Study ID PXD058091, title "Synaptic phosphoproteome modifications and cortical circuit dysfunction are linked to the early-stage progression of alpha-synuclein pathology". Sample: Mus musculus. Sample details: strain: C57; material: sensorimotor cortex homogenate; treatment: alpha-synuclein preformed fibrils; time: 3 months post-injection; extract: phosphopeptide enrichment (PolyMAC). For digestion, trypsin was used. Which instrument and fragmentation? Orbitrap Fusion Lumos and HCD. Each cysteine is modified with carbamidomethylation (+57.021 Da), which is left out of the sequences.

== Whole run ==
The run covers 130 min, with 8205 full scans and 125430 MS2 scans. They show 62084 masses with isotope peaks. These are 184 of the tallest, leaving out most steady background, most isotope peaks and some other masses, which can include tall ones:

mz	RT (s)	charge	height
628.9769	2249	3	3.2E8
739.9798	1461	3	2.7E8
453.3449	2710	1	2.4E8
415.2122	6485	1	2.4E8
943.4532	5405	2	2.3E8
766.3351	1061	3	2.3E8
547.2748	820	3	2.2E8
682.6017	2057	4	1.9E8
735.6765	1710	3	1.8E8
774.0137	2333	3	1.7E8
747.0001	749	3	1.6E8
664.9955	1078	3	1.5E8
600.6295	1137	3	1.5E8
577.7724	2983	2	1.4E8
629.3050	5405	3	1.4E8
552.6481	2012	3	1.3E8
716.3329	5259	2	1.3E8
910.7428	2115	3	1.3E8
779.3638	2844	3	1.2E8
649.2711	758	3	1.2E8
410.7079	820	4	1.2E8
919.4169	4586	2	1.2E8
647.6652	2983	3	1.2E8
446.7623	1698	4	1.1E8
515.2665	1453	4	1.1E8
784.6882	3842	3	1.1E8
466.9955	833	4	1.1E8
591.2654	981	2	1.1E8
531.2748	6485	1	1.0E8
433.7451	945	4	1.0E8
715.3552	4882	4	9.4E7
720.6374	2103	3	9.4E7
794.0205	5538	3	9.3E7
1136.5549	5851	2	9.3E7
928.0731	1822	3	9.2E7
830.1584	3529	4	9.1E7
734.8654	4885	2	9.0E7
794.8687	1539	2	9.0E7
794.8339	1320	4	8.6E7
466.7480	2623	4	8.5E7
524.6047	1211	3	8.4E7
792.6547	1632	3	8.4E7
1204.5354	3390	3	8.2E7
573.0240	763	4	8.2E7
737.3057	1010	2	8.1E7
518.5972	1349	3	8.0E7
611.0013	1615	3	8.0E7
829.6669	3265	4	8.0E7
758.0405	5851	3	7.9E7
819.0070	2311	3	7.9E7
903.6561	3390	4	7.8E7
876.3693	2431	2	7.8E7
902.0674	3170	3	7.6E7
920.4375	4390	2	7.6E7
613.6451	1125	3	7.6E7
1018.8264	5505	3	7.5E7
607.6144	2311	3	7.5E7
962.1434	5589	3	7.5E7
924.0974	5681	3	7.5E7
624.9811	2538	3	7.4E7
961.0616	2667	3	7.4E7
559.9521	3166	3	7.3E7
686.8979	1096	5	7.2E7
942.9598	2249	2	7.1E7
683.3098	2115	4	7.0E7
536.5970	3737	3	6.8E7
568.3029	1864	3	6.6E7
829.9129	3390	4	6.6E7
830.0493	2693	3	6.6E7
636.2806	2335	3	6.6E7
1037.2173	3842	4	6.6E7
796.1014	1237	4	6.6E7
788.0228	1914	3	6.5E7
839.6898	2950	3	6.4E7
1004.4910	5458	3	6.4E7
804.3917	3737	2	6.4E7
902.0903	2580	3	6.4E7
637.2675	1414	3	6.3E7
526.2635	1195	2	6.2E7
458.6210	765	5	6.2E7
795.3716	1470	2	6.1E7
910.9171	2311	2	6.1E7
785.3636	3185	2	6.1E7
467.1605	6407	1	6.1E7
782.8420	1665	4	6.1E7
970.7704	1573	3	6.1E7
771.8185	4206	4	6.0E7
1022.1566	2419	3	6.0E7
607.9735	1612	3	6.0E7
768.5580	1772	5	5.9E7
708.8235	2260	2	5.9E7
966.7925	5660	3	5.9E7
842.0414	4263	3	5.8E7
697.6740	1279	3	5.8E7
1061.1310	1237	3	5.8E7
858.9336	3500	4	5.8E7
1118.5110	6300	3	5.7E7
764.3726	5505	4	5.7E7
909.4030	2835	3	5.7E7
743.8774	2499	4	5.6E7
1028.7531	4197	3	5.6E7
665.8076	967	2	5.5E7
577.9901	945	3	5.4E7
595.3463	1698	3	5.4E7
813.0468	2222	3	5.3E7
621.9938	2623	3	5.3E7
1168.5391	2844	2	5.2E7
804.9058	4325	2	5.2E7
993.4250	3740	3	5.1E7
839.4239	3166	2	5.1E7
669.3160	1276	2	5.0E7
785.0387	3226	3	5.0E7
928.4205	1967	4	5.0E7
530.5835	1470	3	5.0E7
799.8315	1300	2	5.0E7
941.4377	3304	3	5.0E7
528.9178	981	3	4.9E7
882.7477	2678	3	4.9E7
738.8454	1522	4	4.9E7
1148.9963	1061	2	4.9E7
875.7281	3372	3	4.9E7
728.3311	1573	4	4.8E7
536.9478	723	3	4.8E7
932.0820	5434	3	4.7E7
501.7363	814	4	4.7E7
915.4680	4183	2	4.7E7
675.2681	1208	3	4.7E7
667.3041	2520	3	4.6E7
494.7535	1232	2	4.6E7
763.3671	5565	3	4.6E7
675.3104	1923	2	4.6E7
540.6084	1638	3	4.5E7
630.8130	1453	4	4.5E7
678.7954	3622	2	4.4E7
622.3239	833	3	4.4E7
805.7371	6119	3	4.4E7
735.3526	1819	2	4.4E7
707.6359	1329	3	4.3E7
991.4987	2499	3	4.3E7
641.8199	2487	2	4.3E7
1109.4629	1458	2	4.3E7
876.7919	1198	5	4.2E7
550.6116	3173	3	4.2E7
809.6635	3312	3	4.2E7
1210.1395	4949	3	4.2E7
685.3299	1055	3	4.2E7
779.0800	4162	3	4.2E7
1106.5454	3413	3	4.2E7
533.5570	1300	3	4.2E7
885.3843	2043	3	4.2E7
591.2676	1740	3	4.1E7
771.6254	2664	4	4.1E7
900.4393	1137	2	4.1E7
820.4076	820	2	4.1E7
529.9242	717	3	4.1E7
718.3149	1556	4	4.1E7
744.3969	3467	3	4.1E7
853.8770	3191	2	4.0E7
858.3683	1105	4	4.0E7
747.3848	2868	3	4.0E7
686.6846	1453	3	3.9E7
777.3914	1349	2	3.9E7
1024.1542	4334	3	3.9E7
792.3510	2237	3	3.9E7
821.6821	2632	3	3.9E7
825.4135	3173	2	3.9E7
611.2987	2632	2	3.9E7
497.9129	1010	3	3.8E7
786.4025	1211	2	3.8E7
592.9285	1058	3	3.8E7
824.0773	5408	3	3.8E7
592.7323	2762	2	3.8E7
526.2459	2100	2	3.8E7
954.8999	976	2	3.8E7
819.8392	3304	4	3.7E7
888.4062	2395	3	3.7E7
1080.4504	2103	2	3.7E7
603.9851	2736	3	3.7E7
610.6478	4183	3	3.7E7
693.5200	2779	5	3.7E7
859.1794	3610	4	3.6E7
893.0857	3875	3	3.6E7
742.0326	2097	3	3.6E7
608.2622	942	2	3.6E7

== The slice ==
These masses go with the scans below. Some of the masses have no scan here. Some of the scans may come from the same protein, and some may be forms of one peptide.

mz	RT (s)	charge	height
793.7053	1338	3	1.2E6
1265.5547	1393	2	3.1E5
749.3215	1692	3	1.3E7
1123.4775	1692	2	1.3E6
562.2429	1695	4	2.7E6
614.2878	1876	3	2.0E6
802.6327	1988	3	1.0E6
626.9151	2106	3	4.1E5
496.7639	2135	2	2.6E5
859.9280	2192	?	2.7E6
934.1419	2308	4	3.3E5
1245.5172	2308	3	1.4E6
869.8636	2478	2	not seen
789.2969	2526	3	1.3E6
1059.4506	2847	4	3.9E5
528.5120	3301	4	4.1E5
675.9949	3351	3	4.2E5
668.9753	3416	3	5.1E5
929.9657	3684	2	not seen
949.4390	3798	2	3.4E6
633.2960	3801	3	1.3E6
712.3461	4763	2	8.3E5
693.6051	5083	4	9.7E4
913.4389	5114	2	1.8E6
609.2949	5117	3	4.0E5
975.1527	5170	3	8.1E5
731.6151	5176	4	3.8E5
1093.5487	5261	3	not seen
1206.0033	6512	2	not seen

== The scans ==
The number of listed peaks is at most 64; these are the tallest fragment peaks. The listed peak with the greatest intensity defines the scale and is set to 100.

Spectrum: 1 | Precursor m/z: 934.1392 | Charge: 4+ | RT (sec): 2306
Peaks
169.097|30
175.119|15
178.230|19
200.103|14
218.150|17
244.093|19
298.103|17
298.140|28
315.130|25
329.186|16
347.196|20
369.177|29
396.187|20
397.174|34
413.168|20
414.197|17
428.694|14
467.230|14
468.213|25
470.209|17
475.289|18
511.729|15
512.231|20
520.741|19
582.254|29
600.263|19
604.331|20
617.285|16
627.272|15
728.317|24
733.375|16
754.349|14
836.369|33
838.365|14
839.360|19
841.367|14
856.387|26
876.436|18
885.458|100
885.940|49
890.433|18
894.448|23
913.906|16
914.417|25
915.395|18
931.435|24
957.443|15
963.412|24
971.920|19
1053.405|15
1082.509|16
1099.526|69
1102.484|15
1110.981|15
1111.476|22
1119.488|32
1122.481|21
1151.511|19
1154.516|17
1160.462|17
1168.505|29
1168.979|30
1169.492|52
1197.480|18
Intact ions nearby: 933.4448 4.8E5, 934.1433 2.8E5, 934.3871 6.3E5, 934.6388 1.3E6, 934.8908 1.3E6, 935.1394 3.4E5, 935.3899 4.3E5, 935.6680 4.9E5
First choice: QADVADQQTTELPAENGETENQS[Phospho]PAS[Phospho]EEEKEAK, probability 75%; else QADVADQQTTELPAENGET[Phospho]ENQSPAS[Phospho]EEEKEAK, probability 5%
These differ only in where the modification sits.
Peak identities, assuming the first: 218.150 y2, 347.196 y3, 475.289 y4, 604.331 y5, 733.375 y6, 200.103 b2, 315.130 b3, 414.197 b4, 600.263 b6, 728.317 b7, 856.387 b8, 957.443 b9, 329.186 y3-H2O, 931.435 y8-H3PO4, 1099.526 y10-H3PO4, 298.103 b3-NH3, 396.187 b4-H2O, 397.174 b4-NH3, 467.230 b5-H2O, 468.213 b5-NH3, 582.254 b6-H2O, 838.365 b8-H2O, 839.360 b8-NH3, 1169.492 b11-H2O, 298.140 int PAE

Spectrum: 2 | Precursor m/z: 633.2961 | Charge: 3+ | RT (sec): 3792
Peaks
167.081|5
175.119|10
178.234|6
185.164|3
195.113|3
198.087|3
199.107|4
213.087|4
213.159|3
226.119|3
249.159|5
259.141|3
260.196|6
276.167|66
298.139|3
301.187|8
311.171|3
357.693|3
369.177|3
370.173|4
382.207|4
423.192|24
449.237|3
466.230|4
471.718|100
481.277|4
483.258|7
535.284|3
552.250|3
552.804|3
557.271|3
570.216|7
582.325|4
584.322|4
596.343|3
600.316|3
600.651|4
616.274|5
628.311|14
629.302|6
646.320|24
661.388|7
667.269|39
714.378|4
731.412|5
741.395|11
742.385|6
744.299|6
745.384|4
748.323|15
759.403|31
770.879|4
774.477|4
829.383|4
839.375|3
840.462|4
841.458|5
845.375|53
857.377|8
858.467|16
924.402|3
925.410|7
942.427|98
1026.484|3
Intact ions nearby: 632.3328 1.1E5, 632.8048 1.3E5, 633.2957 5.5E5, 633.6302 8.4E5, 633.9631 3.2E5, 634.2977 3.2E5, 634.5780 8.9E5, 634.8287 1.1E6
First choice: YLTAS[Phospho]QLVPPDNQDTR, probability 85%; else YLT[Phospho]ASQLVPPDNQDTR, probability 10%
These differ only in where the modification sits.
Peak identities, assuming the first: 175.119 y1, 276.167 y2, 748.323 y6, 845.375 y7, 423.192 y7 2+, 942.427 y8, 471.718 y8 2+, 449.237 b4, 744.299 b6, 857.377 b7, 616.274 y5-NH3, 925.410 y8-NH3, 259.141 b2-H2O, 646.320 b6-H3PO4, 759.403 b7-H3PO4, 839.375 b7-H2O, 858.467 b8-H3PO4, 249.159 a2, 829.383 a7, 185.164 int LV-CO, 195.113 int PP, 213.087 int PD, 213.159 int LV, 570.216 int PDNQD, 667.269 int PPDNQD

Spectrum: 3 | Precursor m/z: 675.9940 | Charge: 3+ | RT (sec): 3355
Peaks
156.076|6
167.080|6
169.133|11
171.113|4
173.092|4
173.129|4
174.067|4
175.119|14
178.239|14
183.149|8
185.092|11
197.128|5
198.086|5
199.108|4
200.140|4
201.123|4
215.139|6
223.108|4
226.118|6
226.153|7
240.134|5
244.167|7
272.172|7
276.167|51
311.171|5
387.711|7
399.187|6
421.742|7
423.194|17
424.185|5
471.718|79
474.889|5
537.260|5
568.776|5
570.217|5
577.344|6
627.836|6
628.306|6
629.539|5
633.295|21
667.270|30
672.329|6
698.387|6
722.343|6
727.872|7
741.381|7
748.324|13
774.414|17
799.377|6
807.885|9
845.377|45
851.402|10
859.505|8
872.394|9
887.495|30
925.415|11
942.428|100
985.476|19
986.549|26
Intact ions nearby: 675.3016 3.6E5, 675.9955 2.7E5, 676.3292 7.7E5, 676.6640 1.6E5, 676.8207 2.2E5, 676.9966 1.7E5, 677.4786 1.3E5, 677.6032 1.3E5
Relative to scan 2, this peptide measures about 128.09 Da heavier. Recurring here: scan 2's y1, y2, y6, y7, y7 2+, y8 and y8 2+. Moved by the same mass: scan 2's b6 to 872.394 (b7 here), b7 to 985.476 (b8 here).
First choice: KYLTAS[Phospho]QLVPPDNQDTR, probability 75%; else KYLT[Phospho]ASQLVPPDNQDTR, probability 25%
These differ only in where the modification sits.
Peak identities, assuming the first: 175.119 y1, 276.167 y2, 633.295 y5, 748.324 y6, 845.377 y7, 423.194 y7 2+, 942.428 y8, 471.718 y8 2+, 872.394 b7, 985.476 b8, 774.414 b7-H3PO4, 387.711 b7-H3PO4 2+, 887.495 b8-H3PO4, 169.133 int VP-CO, 173.092 int TA, 197.128 int VP, 215.139 int LT, 424.185 int PPDN, 570.217 int PDNQD, 667.270 int PPDNQD

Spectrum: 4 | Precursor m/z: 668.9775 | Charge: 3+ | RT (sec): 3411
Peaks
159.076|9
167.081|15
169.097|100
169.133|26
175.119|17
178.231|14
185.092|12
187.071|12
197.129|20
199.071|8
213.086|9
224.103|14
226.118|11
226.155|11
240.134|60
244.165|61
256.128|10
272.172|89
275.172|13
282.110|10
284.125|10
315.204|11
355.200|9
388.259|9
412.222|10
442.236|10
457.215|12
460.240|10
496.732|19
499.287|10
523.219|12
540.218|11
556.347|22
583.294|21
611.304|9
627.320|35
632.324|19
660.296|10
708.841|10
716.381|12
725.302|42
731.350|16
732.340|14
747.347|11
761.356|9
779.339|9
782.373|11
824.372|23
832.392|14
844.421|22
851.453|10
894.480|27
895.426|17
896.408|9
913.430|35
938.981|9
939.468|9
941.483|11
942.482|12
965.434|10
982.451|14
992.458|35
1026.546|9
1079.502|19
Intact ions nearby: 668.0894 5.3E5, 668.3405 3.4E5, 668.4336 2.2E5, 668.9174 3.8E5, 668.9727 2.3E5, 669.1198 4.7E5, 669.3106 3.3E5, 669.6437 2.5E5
First choice: GSEGYLAATYPAVGQTS[Phospho]PR, probability 80%; else GSEGYLAATYPAVGQT[Phospho]SPR, probability 10%
These differ only in where the modification sits.
Peak identities, assuming the first: 175.119 y1, 272.172 y2, 540.218 y4, 725.302 y6, 824.372 y7, 992.458 y9, 496.732 y9 2+, 442.236 y4-H3PO4, 627.320 y6-H3PO4, 894.480 y9-H3PO4, 965.434 y18-H2O 2+, 660.296 b7-H2O, 832.392 b9-H2O

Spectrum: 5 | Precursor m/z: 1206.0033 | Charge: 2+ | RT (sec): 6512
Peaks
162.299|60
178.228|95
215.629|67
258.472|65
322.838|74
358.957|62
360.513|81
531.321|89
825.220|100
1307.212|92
First choice: EASGEM[Oxidation]ENMKQQY[Phospho]EEDLRK, probability 15%; else EAS[Phospho]GEM[Oxidation]ENMKQQYEEDLRK, probability 10%; else EAS[Phospho]GEMENM[Oxidation]KQQYEEDLRK, probability 10%
These differ only in where the modification sits.
Peak identities, assuming the first: 531.321 y4

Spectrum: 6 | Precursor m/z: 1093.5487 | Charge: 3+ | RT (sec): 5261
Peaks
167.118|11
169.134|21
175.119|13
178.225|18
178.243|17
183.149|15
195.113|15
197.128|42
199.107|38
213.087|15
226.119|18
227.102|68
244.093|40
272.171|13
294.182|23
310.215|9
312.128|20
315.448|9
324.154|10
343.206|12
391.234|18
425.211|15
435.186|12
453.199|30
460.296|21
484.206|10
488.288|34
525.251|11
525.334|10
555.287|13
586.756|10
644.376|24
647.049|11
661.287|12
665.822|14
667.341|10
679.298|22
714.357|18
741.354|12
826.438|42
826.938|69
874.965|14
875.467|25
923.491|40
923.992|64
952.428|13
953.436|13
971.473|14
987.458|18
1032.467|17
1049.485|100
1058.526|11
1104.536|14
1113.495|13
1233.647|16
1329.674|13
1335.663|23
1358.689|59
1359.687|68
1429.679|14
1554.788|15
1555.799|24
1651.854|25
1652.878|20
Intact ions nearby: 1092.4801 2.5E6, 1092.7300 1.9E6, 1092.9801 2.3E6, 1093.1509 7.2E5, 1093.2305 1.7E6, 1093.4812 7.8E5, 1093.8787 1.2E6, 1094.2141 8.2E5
First choice: VSTETSS[Phospho]PLSPPAVPPPPVPVLPGTSSSQTER, probability 30%; else VS[Phospho]TETSSPLSPPAVPPPPVPVLPGTSSSQTER, probability 15%; else VSTETSSPLS[Phospho]PPAVPPPPVPVLPGTSSSQTER, probability 15%; else VSTETS[Phospho]SPLSPPAVPPPPVPVLPGTSSSQTER, probability 10%
These differ only in where the modification sits.
Peak identities, assuming the first: 175.119 y1, 952.428 y9, 1049.485 y10, 525.251 y10 2+, 1358.689 y13, 1554.788 y15, 1651.854 y16, 826.438 y16 2+, 874.965 y17 2+, 923.491 y18 2+, 1032.467 y10-NH3, 971.473 b10-H3PO4, 1335.663 b14-H3PO4, 294.182 int VPP, 310.215 int PVL, 391.234 int VPPP, 488.288 int PPPPV, 826.938 y16 2+ isotope, 875.467 y17 2+ isotope, 923.992 y18 2+ isotope, 953.436 y9 isotope, 1359.687 y13 isotope, 1555.799 y15 isotope

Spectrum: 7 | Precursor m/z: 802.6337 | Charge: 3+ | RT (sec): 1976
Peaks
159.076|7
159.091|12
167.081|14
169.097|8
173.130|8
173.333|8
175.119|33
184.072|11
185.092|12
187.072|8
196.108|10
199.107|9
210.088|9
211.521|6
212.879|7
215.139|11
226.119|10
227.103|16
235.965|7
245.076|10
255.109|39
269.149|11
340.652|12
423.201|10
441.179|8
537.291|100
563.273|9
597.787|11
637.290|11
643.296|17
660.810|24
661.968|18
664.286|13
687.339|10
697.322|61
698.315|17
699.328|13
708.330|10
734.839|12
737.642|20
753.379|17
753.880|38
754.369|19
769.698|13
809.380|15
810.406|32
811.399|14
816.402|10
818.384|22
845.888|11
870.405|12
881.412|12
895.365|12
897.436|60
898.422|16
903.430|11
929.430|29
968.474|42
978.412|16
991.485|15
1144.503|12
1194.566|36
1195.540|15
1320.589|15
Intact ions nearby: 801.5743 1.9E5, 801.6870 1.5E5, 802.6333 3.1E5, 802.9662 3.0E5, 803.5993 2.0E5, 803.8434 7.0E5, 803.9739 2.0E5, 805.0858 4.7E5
First choice: AGGS[Phospho]PAS[Phospho]YHGS[Phospho]PEASLCPQHR, probability 50%; else AGGS[Phospho]PASY[Phospho]HGS[Phospho]PEASLCPQHR, probability 45%
These differ only in where the modification sits.
Peak identities, assuming the first: 175.119 y1, 537.291 y4, 269.149 y4 2+, 697.322 y5, 810.406 y6, 897.436 y7, 968.474 y8, 1194.566 y10, 597.787 y10 2+, 340.652 y5-NH3 2+, 660.810 y12-H3PO4 2+, 978.412 y17-H3PO4 2+, 255.109 b4-H3PO4, 423.201 b6-H3PO4, 159.076 int AS, 169.097 int PA, 199.107 int PE-CO, 226.119 int PQ, 227.103 int PE

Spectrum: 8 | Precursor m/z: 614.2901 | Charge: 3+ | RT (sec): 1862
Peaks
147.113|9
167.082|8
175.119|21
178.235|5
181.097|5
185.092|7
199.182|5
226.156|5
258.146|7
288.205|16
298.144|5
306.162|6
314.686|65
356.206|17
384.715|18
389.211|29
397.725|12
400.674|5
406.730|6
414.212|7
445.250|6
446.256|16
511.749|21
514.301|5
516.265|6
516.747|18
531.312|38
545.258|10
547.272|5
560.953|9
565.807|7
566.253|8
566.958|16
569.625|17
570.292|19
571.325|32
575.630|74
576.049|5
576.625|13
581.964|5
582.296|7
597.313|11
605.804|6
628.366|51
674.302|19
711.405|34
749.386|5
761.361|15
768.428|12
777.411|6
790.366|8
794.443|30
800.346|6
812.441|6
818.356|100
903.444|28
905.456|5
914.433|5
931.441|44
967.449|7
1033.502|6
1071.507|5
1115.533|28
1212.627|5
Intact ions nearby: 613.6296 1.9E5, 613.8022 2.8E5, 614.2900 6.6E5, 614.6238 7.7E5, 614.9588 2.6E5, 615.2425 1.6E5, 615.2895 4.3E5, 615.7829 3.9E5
First choice: RQEMESGITT[Phospho]PPKMR, probability 99%
Peak identities: 175.119 y1, 306.162 y2, 531.312 y4, 628.366 y5, 314.686 y5 2+, 414.212 b3, 545.258 b4, 674.302 b5, 818.356 b7, 931.441 b8, 516.747 b9 2+, 711.405 y6-H3PO4, 356.206 y6-H3PO4 2+, 812.441 y7-H3PO4, 406.730 y7-H3PO4 2+, 800.346 b7-H2O, 400.674 b7-H2O 2+, 1115.533 b10-H3PO4, 903.444 a8, 226.156 int PK, 258.146 int SGI

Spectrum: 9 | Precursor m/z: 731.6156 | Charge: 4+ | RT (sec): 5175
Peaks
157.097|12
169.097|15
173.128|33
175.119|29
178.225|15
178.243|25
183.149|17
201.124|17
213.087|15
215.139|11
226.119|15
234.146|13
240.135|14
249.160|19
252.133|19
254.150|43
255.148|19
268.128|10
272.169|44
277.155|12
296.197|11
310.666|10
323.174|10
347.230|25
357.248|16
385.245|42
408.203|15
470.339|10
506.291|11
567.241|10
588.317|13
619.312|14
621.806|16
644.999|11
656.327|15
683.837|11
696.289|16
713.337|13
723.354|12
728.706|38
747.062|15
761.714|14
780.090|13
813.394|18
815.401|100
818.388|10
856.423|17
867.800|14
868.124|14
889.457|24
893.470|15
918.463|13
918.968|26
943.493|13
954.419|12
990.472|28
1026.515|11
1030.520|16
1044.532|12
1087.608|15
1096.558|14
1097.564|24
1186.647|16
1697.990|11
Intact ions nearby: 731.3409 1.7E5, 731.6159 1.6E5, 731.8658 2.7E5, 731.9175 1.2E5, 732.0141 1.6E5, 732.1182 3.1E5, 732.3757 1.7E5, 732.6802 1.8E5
First choice: LSLWAAPPGPPLSGGLS[Phospho]PDSKPGGAPSSSR, probability 85%; else LSLWAAPPGPPLS[Phospho]GGLSPDSKPGGAPSSSR, probability 5%
These differ only in where the modification sits.
Peak identities, assuming the first: 175.119 y1, 815.401 y9, 408.203 y9 2+, 943.493 y10, 1030.520 y11, 621.806 y13 2+, 201.124 b2, 813.394 y18-H3PO4 2+, 918.463 y20-H3PO4 2+, 296.197 b3-H2O, 173.128 a2, 226.119 int GAP, 240.135 int AAP, 252.133 int PPG, 918.968 y20-H3PO4 2+ isotope

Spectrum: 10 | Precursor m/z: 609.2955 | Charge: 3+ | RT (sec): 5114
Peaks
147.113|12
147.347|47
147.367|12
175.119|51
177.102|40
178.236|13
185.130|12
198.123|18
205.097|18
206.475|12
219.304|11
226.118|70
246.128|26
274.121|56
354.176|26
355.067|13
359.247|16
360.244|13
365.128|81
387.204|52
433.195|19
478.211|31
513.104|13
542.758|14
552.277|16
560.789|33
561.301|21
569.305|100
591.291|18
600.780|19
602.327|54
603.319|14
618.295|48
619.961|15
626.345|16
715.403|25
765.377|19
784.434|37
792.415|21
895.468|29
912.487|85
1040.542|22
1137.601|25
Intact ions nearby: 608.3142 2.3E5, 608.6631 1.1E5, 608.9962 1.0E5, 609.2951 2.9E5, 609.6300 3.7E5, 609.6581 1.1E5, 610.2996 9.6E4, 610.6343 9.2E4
First choice: GFCLIPQQS[Phospho]INEAIR, probability 99%
Peak identities: 175.119 y1, 359.247 y3, 602.327 y5, 715.403 y6, 618.295 y10 2+, 205.097 b2, 365.128 b3, 478.211 b4, 591.291 b5, 784.434 y7-H3PO4, 433.195 y7-NH3 2+, 912.487 y8-H3PO4, 1040.542 y9-H3PO4, 1137.601 y10-H3PO4, 569.305 y10-H3PO4 2+, 177.102 a2, 185.130 int AI, 198.123 int PQ-CO, 226.118 int PQ, 246.128 int CL-CO, 274.121 int CL, 354.176 int PQQ, 387.204 int CLI

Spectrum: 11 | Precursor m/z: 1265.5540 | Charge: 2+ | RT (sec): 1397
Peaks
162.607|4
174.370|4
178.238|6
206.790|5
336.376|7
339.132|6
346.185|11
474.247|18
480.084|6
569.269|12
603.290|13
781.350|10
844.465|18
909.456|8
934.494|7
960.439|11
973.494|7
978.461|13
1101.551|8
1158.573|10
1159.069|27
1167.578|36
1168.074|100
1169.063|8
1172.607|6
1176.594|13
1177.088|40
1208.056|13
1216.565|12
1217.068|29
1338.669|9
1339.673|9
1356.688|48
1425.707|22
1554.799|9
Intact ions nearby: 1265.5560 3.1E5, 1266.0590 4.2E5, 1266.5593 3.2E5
First choice: LGTGGGGS[Phospho]PDKS[Phospho]PSAQELKEQGNR, probability 75%; else LGT[Phospho]GGGGSPDKS[Phospho]PSAQELKEQGNR, probability 10%
These differ only in where the modification sits.
Peak identities, assuming the first: 346.185 y3, 474.247 y4, 603.290 y5, 844.465 y7, 973.494 y8, 1101.551 y9, 1172.607 y10, 1356.688 y12, 1338.669 y12-H2O, 1339.673 y12-NH3, 1425.707 y13-H3PO4, 569.269 b8-H3PO4, 781.350 b10-H3PO4, 909.456 b11-H3PO4, 1216.565 precursor-H3PO4 2+, 1217.068 precursor-H3PO4 2+ isotope

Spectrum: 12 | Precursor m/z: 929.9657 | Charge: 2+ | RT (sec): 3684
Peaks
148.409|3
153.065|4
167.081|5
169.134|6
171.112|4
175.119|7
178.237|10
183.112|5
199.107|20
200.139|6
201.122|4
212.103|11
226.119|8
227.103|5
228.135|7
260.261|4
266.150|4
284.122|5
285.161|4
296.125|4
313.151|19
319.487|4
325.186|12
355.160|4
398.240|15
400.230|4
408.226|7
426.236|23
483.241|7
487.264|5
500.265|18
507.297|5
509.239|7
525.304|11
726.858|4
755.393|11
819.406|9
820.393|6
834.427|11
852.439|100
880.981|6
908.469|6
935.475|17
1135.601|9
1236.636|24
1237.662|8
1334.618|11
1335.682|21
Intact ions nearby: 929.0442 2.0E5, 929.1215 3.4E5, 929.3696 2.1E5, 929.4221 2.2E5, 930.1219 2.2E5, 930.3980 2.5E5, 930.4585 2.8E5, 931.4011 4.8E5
First choice: TPNIVTTVT[Phospho]PPGTPPMR, probability 95%
Peak identities: 175.119 y1, 500.265 y4, 755.393 y7, 852.439 y8, 1334.618 y12, 199.107 b2, 313.151 b3, 426.236 b4, 525.304 b5, 483.241 y4-NH3, 834.427 y8-H2O, 935.475 y9-H3PO4, 1135.601 y11-H3PO4, 1236.636 y12-H3PO4, 296.125 b3-NH3, 408.226 b4-H2O, 507.297 b5-H2O, 171.112 a2, 398.240 a4, 880.981 precursor-H3PO4 2+, 183.112 int VT-H2O, 200.139 int NI-CO, 201.122 int VT, 212.103 int PN, 228.135 int NI, 325.186 int PNI

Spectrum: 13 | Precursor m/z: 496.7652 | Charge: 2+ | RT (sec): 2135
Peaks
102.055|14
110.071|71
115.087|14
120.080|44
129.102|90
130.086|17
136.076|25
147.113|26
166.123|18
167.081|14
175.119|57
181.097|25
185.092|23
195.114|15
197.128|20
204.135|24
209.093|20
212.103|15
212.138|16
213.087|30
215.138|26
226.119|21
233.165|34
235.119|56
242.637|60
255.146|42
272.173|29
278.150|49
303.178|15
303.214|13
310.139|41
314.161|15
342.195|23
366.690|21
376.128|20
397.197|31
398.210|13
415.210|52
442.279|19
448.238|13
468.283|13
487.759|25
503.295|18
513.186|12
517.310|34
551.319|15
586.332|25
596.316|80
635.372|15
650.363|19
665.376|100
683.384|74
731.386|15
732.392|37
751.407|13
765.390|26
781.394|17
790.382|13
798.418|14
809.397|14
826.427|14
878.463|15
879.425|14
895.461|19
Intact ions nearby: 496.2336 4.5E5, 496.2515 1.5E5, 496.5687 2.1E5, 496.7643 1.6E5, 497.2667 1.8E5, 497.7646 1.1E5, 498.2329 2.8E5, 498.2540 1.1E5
First choice: PPDPSGGLPR, probability 99%
Peak identities: 175.119 y1, 272.173 y2, 442.279 y4, 586.332 y6, 683.384 y7, 342.195 y7 2+, 798.418 y8, 895.461 y9, 448.238 y9 2+, 195.114 b2, 310.139 b3, 255.146 y2-NH3, 665.376 y7-H2O, 781.394 y8-NH3, 487.759 precursor-H2O 2+

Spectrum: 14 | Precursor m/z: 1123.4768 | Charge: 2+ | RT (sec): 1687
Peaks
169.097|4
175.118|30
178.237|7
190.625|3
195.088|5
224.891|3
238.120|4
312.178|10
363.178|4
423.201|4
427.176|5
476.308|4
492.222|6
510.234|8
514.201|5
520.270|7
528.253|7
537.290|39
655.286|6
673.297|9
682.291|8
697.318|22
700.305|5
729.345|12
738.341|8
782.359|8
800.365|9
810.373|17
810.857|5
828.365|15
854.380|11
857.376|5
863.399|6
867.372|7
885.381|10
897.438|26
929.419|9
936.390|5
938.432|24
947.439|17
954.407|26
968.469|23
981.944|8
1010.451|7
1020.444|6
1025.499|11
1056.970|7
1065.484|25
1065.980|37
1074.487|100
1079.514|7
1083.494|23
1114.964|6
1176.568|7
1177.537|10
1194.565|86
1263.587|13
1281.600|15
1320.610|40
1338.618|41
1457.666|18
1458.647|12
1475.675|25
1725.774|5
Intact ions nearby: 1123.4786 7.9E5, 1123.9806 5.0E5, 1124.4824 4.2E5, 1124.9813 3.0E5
First choice: AGGS[Phospho]PASYHGSPEASLCPQHR, probability 90%
Peak identities: 175.118 y1, 312.178 y2, 537.290 y4, 697.318 y5, 897.438 y7, 968.469 y8, 1194.565 y10, 1281.600 y11, 1338.618 y12, 1475.675 y13, 738.341 y13 2+, 1725.774 y15, 863.399 y15 2+, 947.439 y17 2+, 1079.514 y9-H2O, 1176.568 y10-H2O, 1177.537 y10-NH3, 1263.587 y11-H2O, 1320.610 y12-H2O, 1457.666 y13-H2O, 1458.647 y13-NH3, 729.345 y13-H2O 2+, 854.380 y15-H2O 2+, 938.432 y17-H2O 2+, 981.944 y18-H3PO4 2+, 1010.451 y19-H3PO4 2+, 423.201 b6-H3PO4, 510.234 b7-H3PO4, 673.297 b8-H3PO4, 867.372 b10-H3PO4, 954.407 b11-H3PO4, 1074.487 precursor-H3PO4 2+, 1114.964 precursor-NH3 2+, 169.097 int PA, 195.088 int HG, 363.178 int PQH

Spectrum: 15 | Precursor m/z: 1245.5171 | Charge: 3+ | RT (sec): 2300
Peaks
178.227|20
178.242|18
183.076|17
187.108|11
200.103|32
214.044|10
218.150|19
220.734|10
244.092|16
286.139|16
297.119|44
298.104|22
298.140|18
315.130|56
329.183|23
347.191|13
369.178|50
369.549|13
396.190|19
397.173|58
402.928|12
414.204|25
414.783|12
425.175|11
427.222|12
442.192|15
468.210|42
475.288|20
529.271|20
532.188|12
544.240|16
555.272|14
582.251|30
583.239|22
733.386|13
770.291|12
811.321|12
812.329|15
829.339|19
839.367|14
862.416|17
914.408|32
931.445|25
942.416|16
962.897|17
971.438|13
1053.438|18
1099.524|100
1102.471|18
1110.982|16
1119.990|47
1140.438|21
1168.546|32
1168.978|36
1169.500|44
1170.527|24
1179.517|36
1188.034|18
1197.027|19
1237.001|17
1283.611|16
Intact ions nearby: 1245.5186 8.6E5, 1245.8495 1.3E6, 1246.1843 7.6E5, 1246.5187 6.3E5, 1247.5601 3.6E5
First choice: QADVADQQTTELPAENGETENQS[Phospho]PAS[Phospho]EEEKEAK as its M+1 isotope, probability 80%; else QADVADQQTTELPAENGET[Phospho]ENQSPAS[Phospho]EEEKEAK as its M+1 isotope, probability 5%
These differ only in where the modification sits.
Peak identities, assuming the first: 218.150 y2, 347.191 y3, 475.288 y4, 733.386 y6, 862.416 y7, 200.103 b2, 315.130 b3, 414.204 b4, 329.183 y3-H2O, 931.445 y8-H3PO4, 1099.524 y10-H3PO4, 962.897 y17-H3PO4 2+, 183.076 b2-NH3, 297.119 b3-H2O, 298.104 b3-NH3, 396.190 b4-H2O, 397.173 b4-NH3, 468.210 b5-NH3, 582.251 b6-H2O, 583.239 b6-NH3, 839.367 b8-NH3, 1169.500 b11-H2O, 244.092 int DQ, 286.139 int ADV, 298.140 int PAE

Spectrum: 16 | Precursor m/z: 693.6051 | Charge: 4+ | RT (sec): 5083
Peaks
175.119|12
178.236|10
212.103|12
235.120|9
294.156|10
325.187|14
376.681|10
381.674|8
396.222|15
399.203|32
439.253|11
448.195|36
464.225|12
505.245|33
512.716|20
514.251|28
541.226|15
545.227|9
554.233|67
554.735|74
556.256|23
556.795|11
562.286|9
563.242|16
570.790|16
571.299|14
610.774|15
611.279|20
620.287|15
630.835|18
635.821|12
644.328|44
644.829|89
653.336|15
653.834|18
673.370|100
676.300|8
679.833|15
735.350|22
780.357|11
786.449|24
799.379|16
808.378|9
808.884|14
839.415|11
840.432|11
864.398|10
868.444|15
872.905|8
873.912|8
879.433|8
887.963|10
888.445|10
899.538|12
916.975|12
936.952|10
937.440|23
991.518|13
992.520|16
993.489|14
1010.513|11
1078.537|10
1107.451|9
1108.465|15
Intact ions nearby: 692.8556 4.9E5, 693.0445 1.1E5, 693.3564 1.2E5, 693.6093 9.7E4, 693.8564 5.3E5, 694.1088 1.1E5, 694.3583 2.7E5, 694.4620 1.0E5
First choice: VGHFDPVTRS[Phospho]PLTQEQLIPNLAMK, probability 70%; else VGHFDPVTRSPLT[Phospho]QEQLIPNLAMK, probability 10%; else VGHFDPVT[Phospho]RSPLTQEQLIPNLAMK, probability 10%
These differ only in where the modification sits.
Peak identities, assuming the first: 673.370 y6, 786.449 y7, 899.538 y8, 1010.513 y17 2+, 294.156 b3, 556.256 b5, 808.378 b14 2+, 872.905 b15 2+, 936.952 b16 2+, 993.489 b17 2+, 991.518 b9-H2O, 1078.537 b10-H3PO4, 735.350 b13-H2O 2+, 799.379 b14-H2O 2+, 864.398 b15-NH3 2+, 887.963 b16-H3PO4 2+, 325.187 int IPN, 396.222 int PNLA, 808.884 b14 2+ isotope, 992.520 b9-H2O isotope

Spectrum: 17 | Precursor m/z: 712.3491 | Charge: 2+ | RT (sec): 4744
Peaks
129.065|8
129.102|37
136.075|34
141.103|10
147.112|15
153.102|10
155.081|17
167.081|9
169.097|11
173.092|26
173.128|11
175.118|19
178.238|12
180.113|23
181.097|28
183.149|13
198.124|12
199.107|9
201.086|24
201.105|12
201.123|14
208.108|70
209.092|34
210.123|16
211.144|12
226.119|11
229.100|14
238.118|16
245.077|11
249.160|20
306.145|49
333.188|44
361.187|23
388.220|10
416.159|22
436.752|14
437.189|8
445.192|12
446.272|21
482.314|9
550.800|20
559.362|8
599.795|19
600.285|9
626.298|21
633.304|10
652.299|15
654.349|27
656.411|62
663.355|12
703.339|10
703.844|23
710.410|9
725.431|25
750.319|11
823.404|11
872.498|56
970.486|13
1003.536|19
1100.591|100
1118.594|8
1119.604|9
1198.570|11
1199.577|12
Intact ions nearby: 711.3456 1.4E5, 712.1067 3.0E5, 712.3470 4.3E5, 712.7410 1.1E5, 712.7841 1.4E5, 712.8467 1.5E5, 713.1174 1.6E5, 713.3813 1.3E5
First choice: QPPMFS[Phospho]PLISAR, probability 99%
Peak identities: 175.118 y1, 333.188 y3, 446.272 y4, 559.362 y5, 656.411 y6, 823.404 y7, 970.486 y8, 1198.570 y10, 599.795 y10 2+, 226.119 b2, 725.431 y7-H3PO4, 872.498 y8-H3PO4, 436.752 y8-H3PO4 2+, 1003.536 y9-H3PO4, 1100.591 y10-H3PO4, 550.800 y10-H3PO4 2+, 208.108 b2-H2O, 209.092 b2-NH3, 306.145 b3-NH3, 437.189 b4-NH3, 198.124 a2, 663.355 precursor-H3PO4 2+, 703.339 precursor-H2O 2+, 703.844 precursor-NH3 2+, 173.128 int IS-CO, 183.149 int PL-CO, 201.105 int PM-CO, 201.123 int IS, 211.144 int PL, 229.100 int PM, 1199.577 y10 isotope

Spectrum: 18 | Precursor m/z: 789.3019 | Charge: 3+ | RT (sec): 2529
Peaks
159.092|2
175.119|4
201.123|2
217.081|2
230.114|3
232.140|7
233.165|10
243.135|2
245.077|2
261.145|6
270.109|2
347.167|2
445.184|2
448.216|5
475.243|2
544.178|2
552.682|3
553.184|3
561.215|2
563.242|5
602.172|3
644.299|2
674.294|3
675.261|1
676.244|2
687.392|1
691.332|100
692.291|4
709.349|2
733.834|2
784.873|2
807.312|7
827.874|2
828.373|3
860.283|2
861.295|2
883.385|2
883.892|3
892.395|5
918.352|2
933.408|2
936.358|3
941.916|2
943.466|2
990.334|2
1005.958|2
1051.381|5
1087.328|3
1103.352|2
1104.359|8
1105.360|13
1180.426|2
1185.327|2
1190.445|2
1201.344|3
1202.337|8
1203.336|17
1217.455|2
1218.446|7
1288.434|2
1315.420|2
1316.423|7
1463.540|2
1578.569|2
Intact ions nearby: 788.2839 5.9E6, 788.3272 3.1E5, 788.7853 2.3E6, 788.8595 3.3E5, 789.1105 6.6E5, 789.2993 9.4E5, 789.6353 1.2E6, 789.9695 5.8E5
First choice: FLESAAADVS[Phospho]DEDEDEDTDGR, probability 95%
Peak identities: 175.119 y1, 232.140 y2, 347.167 y3, 448.216 y4, 563.242 y5, 692.291 y6, 807.312 y7, 936.358 y8, 1051.381 y9, 1180.426 y10, 675.261 y6-NH3, 918.352 y8-H2O, 1463.540 y13-H3PO4, 1578.569 y14-H3PO4, 233.165 a2

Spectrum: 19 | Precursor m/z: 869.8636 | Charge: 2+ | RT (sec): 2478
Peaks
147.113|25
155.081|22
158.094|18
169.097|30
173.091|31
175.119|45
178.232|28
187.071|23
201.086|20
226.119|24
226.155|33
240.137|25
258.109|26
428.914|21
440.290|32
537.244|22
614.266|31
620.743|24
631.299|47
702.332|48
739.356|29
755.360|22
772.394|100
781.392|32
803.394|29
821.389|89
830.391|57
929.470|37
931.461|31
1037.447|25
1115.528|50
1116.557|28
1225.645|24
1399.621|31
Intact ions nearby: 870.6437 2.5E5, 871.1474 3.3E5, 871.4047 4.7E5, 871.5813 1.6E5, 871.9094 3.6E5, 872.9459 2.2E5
First choice: APS[Phospho]CQWVQAPACQR, probability 99%
Peak identities: 175.119 y1, 631.299 y5, 702.332 y6, 830.391 y7, 929.470 y8, 1115.528 y9, 169.097 b2, 158.094 y1-NH3, 614.266 y5-NH3

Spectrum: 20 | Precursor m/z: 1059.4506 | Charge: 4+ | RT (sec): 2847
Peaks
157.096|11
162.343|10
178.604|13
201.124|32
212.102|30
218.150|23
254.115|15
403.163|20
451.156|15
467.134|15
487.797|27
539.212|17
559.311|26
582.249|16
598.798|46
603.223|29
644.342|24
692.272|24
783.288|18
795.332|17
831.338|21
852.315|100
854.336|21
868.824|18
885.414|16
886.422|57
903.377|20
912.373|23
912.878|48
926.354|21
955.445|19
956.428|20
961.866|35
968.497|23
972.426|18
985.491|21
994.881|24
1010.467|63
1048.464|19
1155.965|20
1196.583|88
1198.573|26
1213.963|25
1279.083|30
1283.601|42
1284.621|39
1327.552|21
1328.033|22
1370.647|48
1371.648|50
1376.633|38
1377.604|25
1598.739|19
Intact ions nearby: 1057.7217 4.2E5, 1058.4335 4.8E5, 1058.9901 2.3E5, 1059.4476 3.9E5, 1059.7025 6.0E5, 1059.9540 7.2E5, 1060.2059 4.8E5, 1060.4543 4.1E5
First choice: NTADHDES[Phospho]PPRT[Phospho]PTGNAPSSESDIDISSPNVSHDESIAK, probability 75%; else NTADHDES[Phospho]PPRTPT[Phospho]GNAPSSESDIDISSPNVSHDESIAK, probability 10%
These differ only in where the modification sits.
Peak identities, assuming the first: 218.150 y2, 886.422 y8, 985.491 y9, 1196.583 y11, 598.798 y11 2+, 1283.601 y12, 1370.647 y13, 1598.739 y15, 539.212 b5, 783.288 b7, 868.824 b15 2+, 201.124 y2-NH3, 852.315 b8-H3PO4, 467.134 b8-NH3 2+, 692.272 b12-H3PO4 2+, 912.373 b17-H3PO4 2+, 1155.965 b22-H3PO4 2+, 1327.552 b25-H3PO4 2+, 212.102 int PN, 603.223 int PSSESD, 912.878 b17-H3PO4 2+ isotope, 1371.648 y13 isotope

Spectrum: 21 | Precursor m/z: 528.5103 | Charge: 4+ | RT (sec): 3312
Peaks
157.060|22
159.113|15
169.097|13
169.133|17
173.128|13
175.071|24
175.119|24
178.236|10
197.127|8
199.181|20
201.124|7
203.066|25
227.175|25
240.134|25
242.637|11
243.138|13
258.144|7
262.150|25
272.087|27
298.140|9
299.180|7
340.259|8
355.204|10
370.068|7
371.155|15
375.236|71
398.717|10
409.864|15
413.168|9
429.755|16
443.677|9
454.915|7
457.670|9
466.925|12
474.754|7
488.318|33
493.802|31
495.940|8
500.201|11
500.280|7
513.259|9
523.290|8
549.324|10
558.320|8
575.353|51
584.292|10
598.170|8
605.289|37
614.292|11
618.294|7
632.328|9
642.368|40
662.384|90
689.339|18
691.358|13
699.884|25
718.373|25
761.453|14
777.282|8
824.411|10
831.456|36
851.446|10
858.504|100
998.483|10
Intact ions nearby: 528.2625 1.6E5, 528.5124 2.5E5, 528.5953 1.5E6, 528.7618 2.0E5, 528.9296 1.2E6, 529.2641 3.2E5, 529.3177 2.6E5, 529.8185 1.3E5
First choice: VHAYFAPVT[Phospho]PPPAVAGSGHR, probability 90%
Peak identities: 175.119 y1, 513.259 y5, 584.292 y6, 851.446 y9, 474.754 y10 2+, 523.290 y11 2+, 618.294 b5, 689.339 b6

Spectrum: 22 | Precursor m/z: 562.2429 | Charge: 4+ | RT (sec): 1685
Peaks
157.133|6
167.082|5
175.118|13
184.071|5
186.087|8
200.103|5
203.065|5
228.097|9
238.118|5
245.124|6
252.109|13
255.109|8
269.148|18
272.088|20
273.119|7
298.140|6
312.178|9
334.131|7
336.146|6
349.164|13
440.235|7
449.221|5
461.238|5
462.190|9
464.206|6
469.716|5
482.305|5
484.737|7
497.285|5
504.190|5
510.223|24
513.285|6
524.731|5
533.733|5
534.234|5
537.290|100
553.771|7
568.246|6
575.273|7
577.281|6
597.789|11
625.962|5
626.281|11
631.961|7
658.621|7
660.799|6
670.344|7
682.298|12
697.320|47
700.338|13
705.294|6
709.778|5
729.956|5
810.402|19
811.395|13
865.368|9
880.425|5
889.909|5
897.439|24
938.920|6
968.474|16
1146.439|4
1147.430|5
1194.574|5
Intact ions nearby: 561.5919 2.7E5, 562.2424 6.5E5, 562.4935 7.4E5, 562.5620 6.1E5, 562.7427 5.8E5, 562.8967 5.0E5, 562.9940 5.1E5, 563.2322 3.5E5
The same neutral mass as scan 14, at another charge and at about the same time. A modification may sit on another residue here, which would move the fragments between the two sites. Shared peaks include scan 14's y1, y2, y4, y5, y7, y8 and y10.
First choice: AGGSPASYHGS[Phospho]PEASLCPQHR, probability 80%; else AGGSPAS[Phospho]YHGSPEASLCPQHR, probability 15%
These differ only in where the modification sits.
Peak identities, assuming the first: 175.118 y1, 312.178 y2, 440.235 y3, 537.290 y4, 269.148 y4 2+, 697.320 y5, 349.164 y5 2+, 810.402 y6, 897.439 y7, 449.221 y7 2+, 968.474 y8, 484.737 y8 2+, 1194.574 y10, 597.789 y10 2+, 658.621 y17 3+, 186.087 b3, 273.119 b4, 889.909 y16-H3PO4 2+, 255.109 b4-H2O, 510.223 b7-H2O, 626.281 b14-H3PO4 2+, 709.778 b15-H2O 2+, 245.124 a4, 298.140 int PEA

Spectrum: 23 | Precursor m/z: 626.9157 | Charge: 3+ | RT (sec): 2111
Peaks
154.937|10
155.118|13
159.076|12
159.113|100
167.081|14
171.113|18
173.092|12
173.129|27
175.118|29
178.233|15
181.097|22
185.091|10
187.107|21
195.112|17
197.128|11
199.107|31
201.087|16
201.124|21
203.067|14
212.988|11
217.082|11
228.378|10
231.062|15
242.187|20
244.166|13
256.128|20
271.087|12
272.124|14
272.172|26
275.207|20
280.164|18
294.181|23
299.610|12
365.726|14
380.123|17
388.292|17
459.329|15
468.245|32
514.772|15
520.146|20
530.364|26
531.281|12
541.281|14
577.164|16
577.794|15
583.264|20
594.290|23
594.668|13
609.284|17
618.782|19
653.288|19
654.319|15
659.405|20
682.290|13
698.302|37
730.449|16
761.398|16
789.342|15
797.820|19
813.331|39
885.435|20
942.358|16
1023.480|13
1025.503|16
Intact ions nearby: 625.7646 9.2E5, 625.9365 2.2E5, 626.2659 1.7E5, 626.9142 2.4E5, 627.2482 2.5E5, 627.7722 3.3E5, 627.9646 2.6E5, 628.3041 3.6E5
First choice: SVPTVDS[Phospho]GNEDDDSSFK, probability 55%; else SVPT[Phospho]VDSGNEDDDSSFK, probability 30%
These differ only in where the modification sits.
Peak identities, assuming the first: 294.181 y2, 468.245 y4, 583.264 y5, 698.302 y6, 813.331 y7, 942.358 y8, 187.107 b2, 797.820 y15-H3PO4 2+, 159.113 a2

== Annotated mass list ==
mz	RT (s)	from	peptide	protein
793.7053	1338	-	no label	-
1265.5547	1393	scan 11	LGTGGGGS[Phospho]PDKS[Phospho]PSAQELKEQGNR (site uncertain)	Stub1
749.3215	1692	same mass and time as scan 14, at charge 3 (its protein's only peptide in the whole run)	AGGS[Phospho]PASYHGSPEASLCPQHR	Epn2 (rests on one peptide)
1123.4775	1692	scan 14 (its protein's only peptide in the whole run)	AGGS[Phospho]PASYHGSPEASLCPQHR	Epn2 (rests on one peptide)
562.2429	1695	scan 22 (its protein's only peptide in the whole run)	AGGSPASYHGS[Phospho]PEASLCPQHR (site uncertain)	Epn2 (rests on one peptide)
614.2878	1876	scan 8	RQEMESGITT[Phospho]PPKMR	Nf1
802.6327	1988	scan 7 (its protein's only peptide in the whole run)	AGGS[Phospho]PAS[Phospho]YHGS[Phospho]PEASLCPQHR (site uncertain)	Epn2 (rests on one peptide)
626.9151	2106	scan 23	SVPTVDS[Phospho]GNEDDDSSFK (site uncertain)	Eif5b
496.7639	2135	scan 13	PPDPSGGLPR	Gabbr1
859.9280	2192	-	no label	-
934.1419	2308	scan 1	QADVADQQTTELPAENGETENQS[Phospho]PAS[Phospho]EEEKEAK (site uncertain)	Hmgn1
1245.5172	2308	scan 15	QADVADQQTTELPAENGETENQS[Phospho]PAS[Phospho]EEEKEAK as its M+1 isotope (site uncertain)	Hmgn1
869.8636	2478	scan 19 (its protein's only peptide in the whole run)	APS[Phospho]CQWVQAPACQR	Sstr3 (rests on one peptide)
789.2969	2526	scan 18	FLESAAADVS[Phospho]DEDEDEDTDGR	Strn
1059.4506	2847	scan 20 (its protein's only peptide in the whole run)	NTADHDES[Phospho]PPRT[Phospho]PTGNAPSSESDIDISSPNVSHDESIAK (uncertain)	Kat7, if the peptide is right (rests on one peptide)
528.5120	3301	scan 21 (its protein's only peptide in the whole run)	VHAYFAPVT[Phospho]PPPAVAGSGHR	Fbxl2 (rests on one peptide)
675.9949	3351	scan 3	KYLTAS[Phospho]QLVPPDNQDTR (site uncertain)	Pi4ka
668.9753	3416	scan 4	GSEGYLAATYPAVGQTS[Phospho]PR (site uncertain)	Nf1
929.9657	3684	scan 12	TPNIVTTVT[Phospho]PPGTPPMR	Ksr2
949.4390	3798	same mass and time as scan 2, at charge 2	YLTAS[Phospho]QLVPPDNQDTR (site uncertain)	Pi4ka
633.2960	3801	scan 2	YLTAS[Phospho]QLVPPDNQDTR (site uncertain)	Pi4ka
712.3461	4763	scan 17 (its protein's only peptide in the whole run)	QPPMFS[Phospho]PLISAR	Itsn2 (rests on one peptide)
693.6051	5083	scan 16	VGHFDPVTRS[Phospho]PLTQEQLIPNLAMK (site uncertain)	Stub1
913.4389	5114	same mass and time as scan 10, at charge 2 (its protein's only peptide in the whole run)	GFCLIPQQS[Phospho]INEAIR	Gria1 (rests on one peptide)
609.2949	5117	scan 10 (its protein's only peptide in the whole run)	GFCLIPQQS[Phospho]INEAIR	Gria1 (rests on one peptide)
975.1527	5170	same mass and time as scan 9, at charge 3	LSLWAAPPGPPLSGGLS[Phospho]PDSKPGGAPSSSR (site uncertain)	Agap2
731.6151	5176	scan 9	LSLWAAPPGPPLSGGLS[Phospho]PDSKPGGAPSSSR (site uncertain)	Agap2
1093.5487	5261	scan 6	VSTETSS[Phospho]PLSPPAVPPPPVPVLPGTSSSQTER (only a guess)	Rin1, if the peptide is right
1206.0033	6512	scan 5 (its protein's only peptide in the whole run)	EASGEM[Oxidation]ENMKQQY[Phospho]EEDLRK (only a guess)	Fam184b, if the peptide is right (rests on one peptide)

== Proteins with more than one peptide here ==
- Scans 2 and 3: 2 peptides of Phosphatidylinositol 4-kinase alpha (Pi4ka, E9Q3L2). These scans cover residues 1422-1438 of its 2105 residues.
- Scans 4 and 8: 2 peptides of Neurofibromin (Nf1, Q04690). These scans cover residues 2501-2519 and 2558-2572 of its 2841 residues.
- Scans 11 and 16: 2 peptides of E3 ubiquitin-protein ligase CHIP (Stub1, Q9WUD1). These scans cover residues 13-36 and 265-288 of its 304 residues.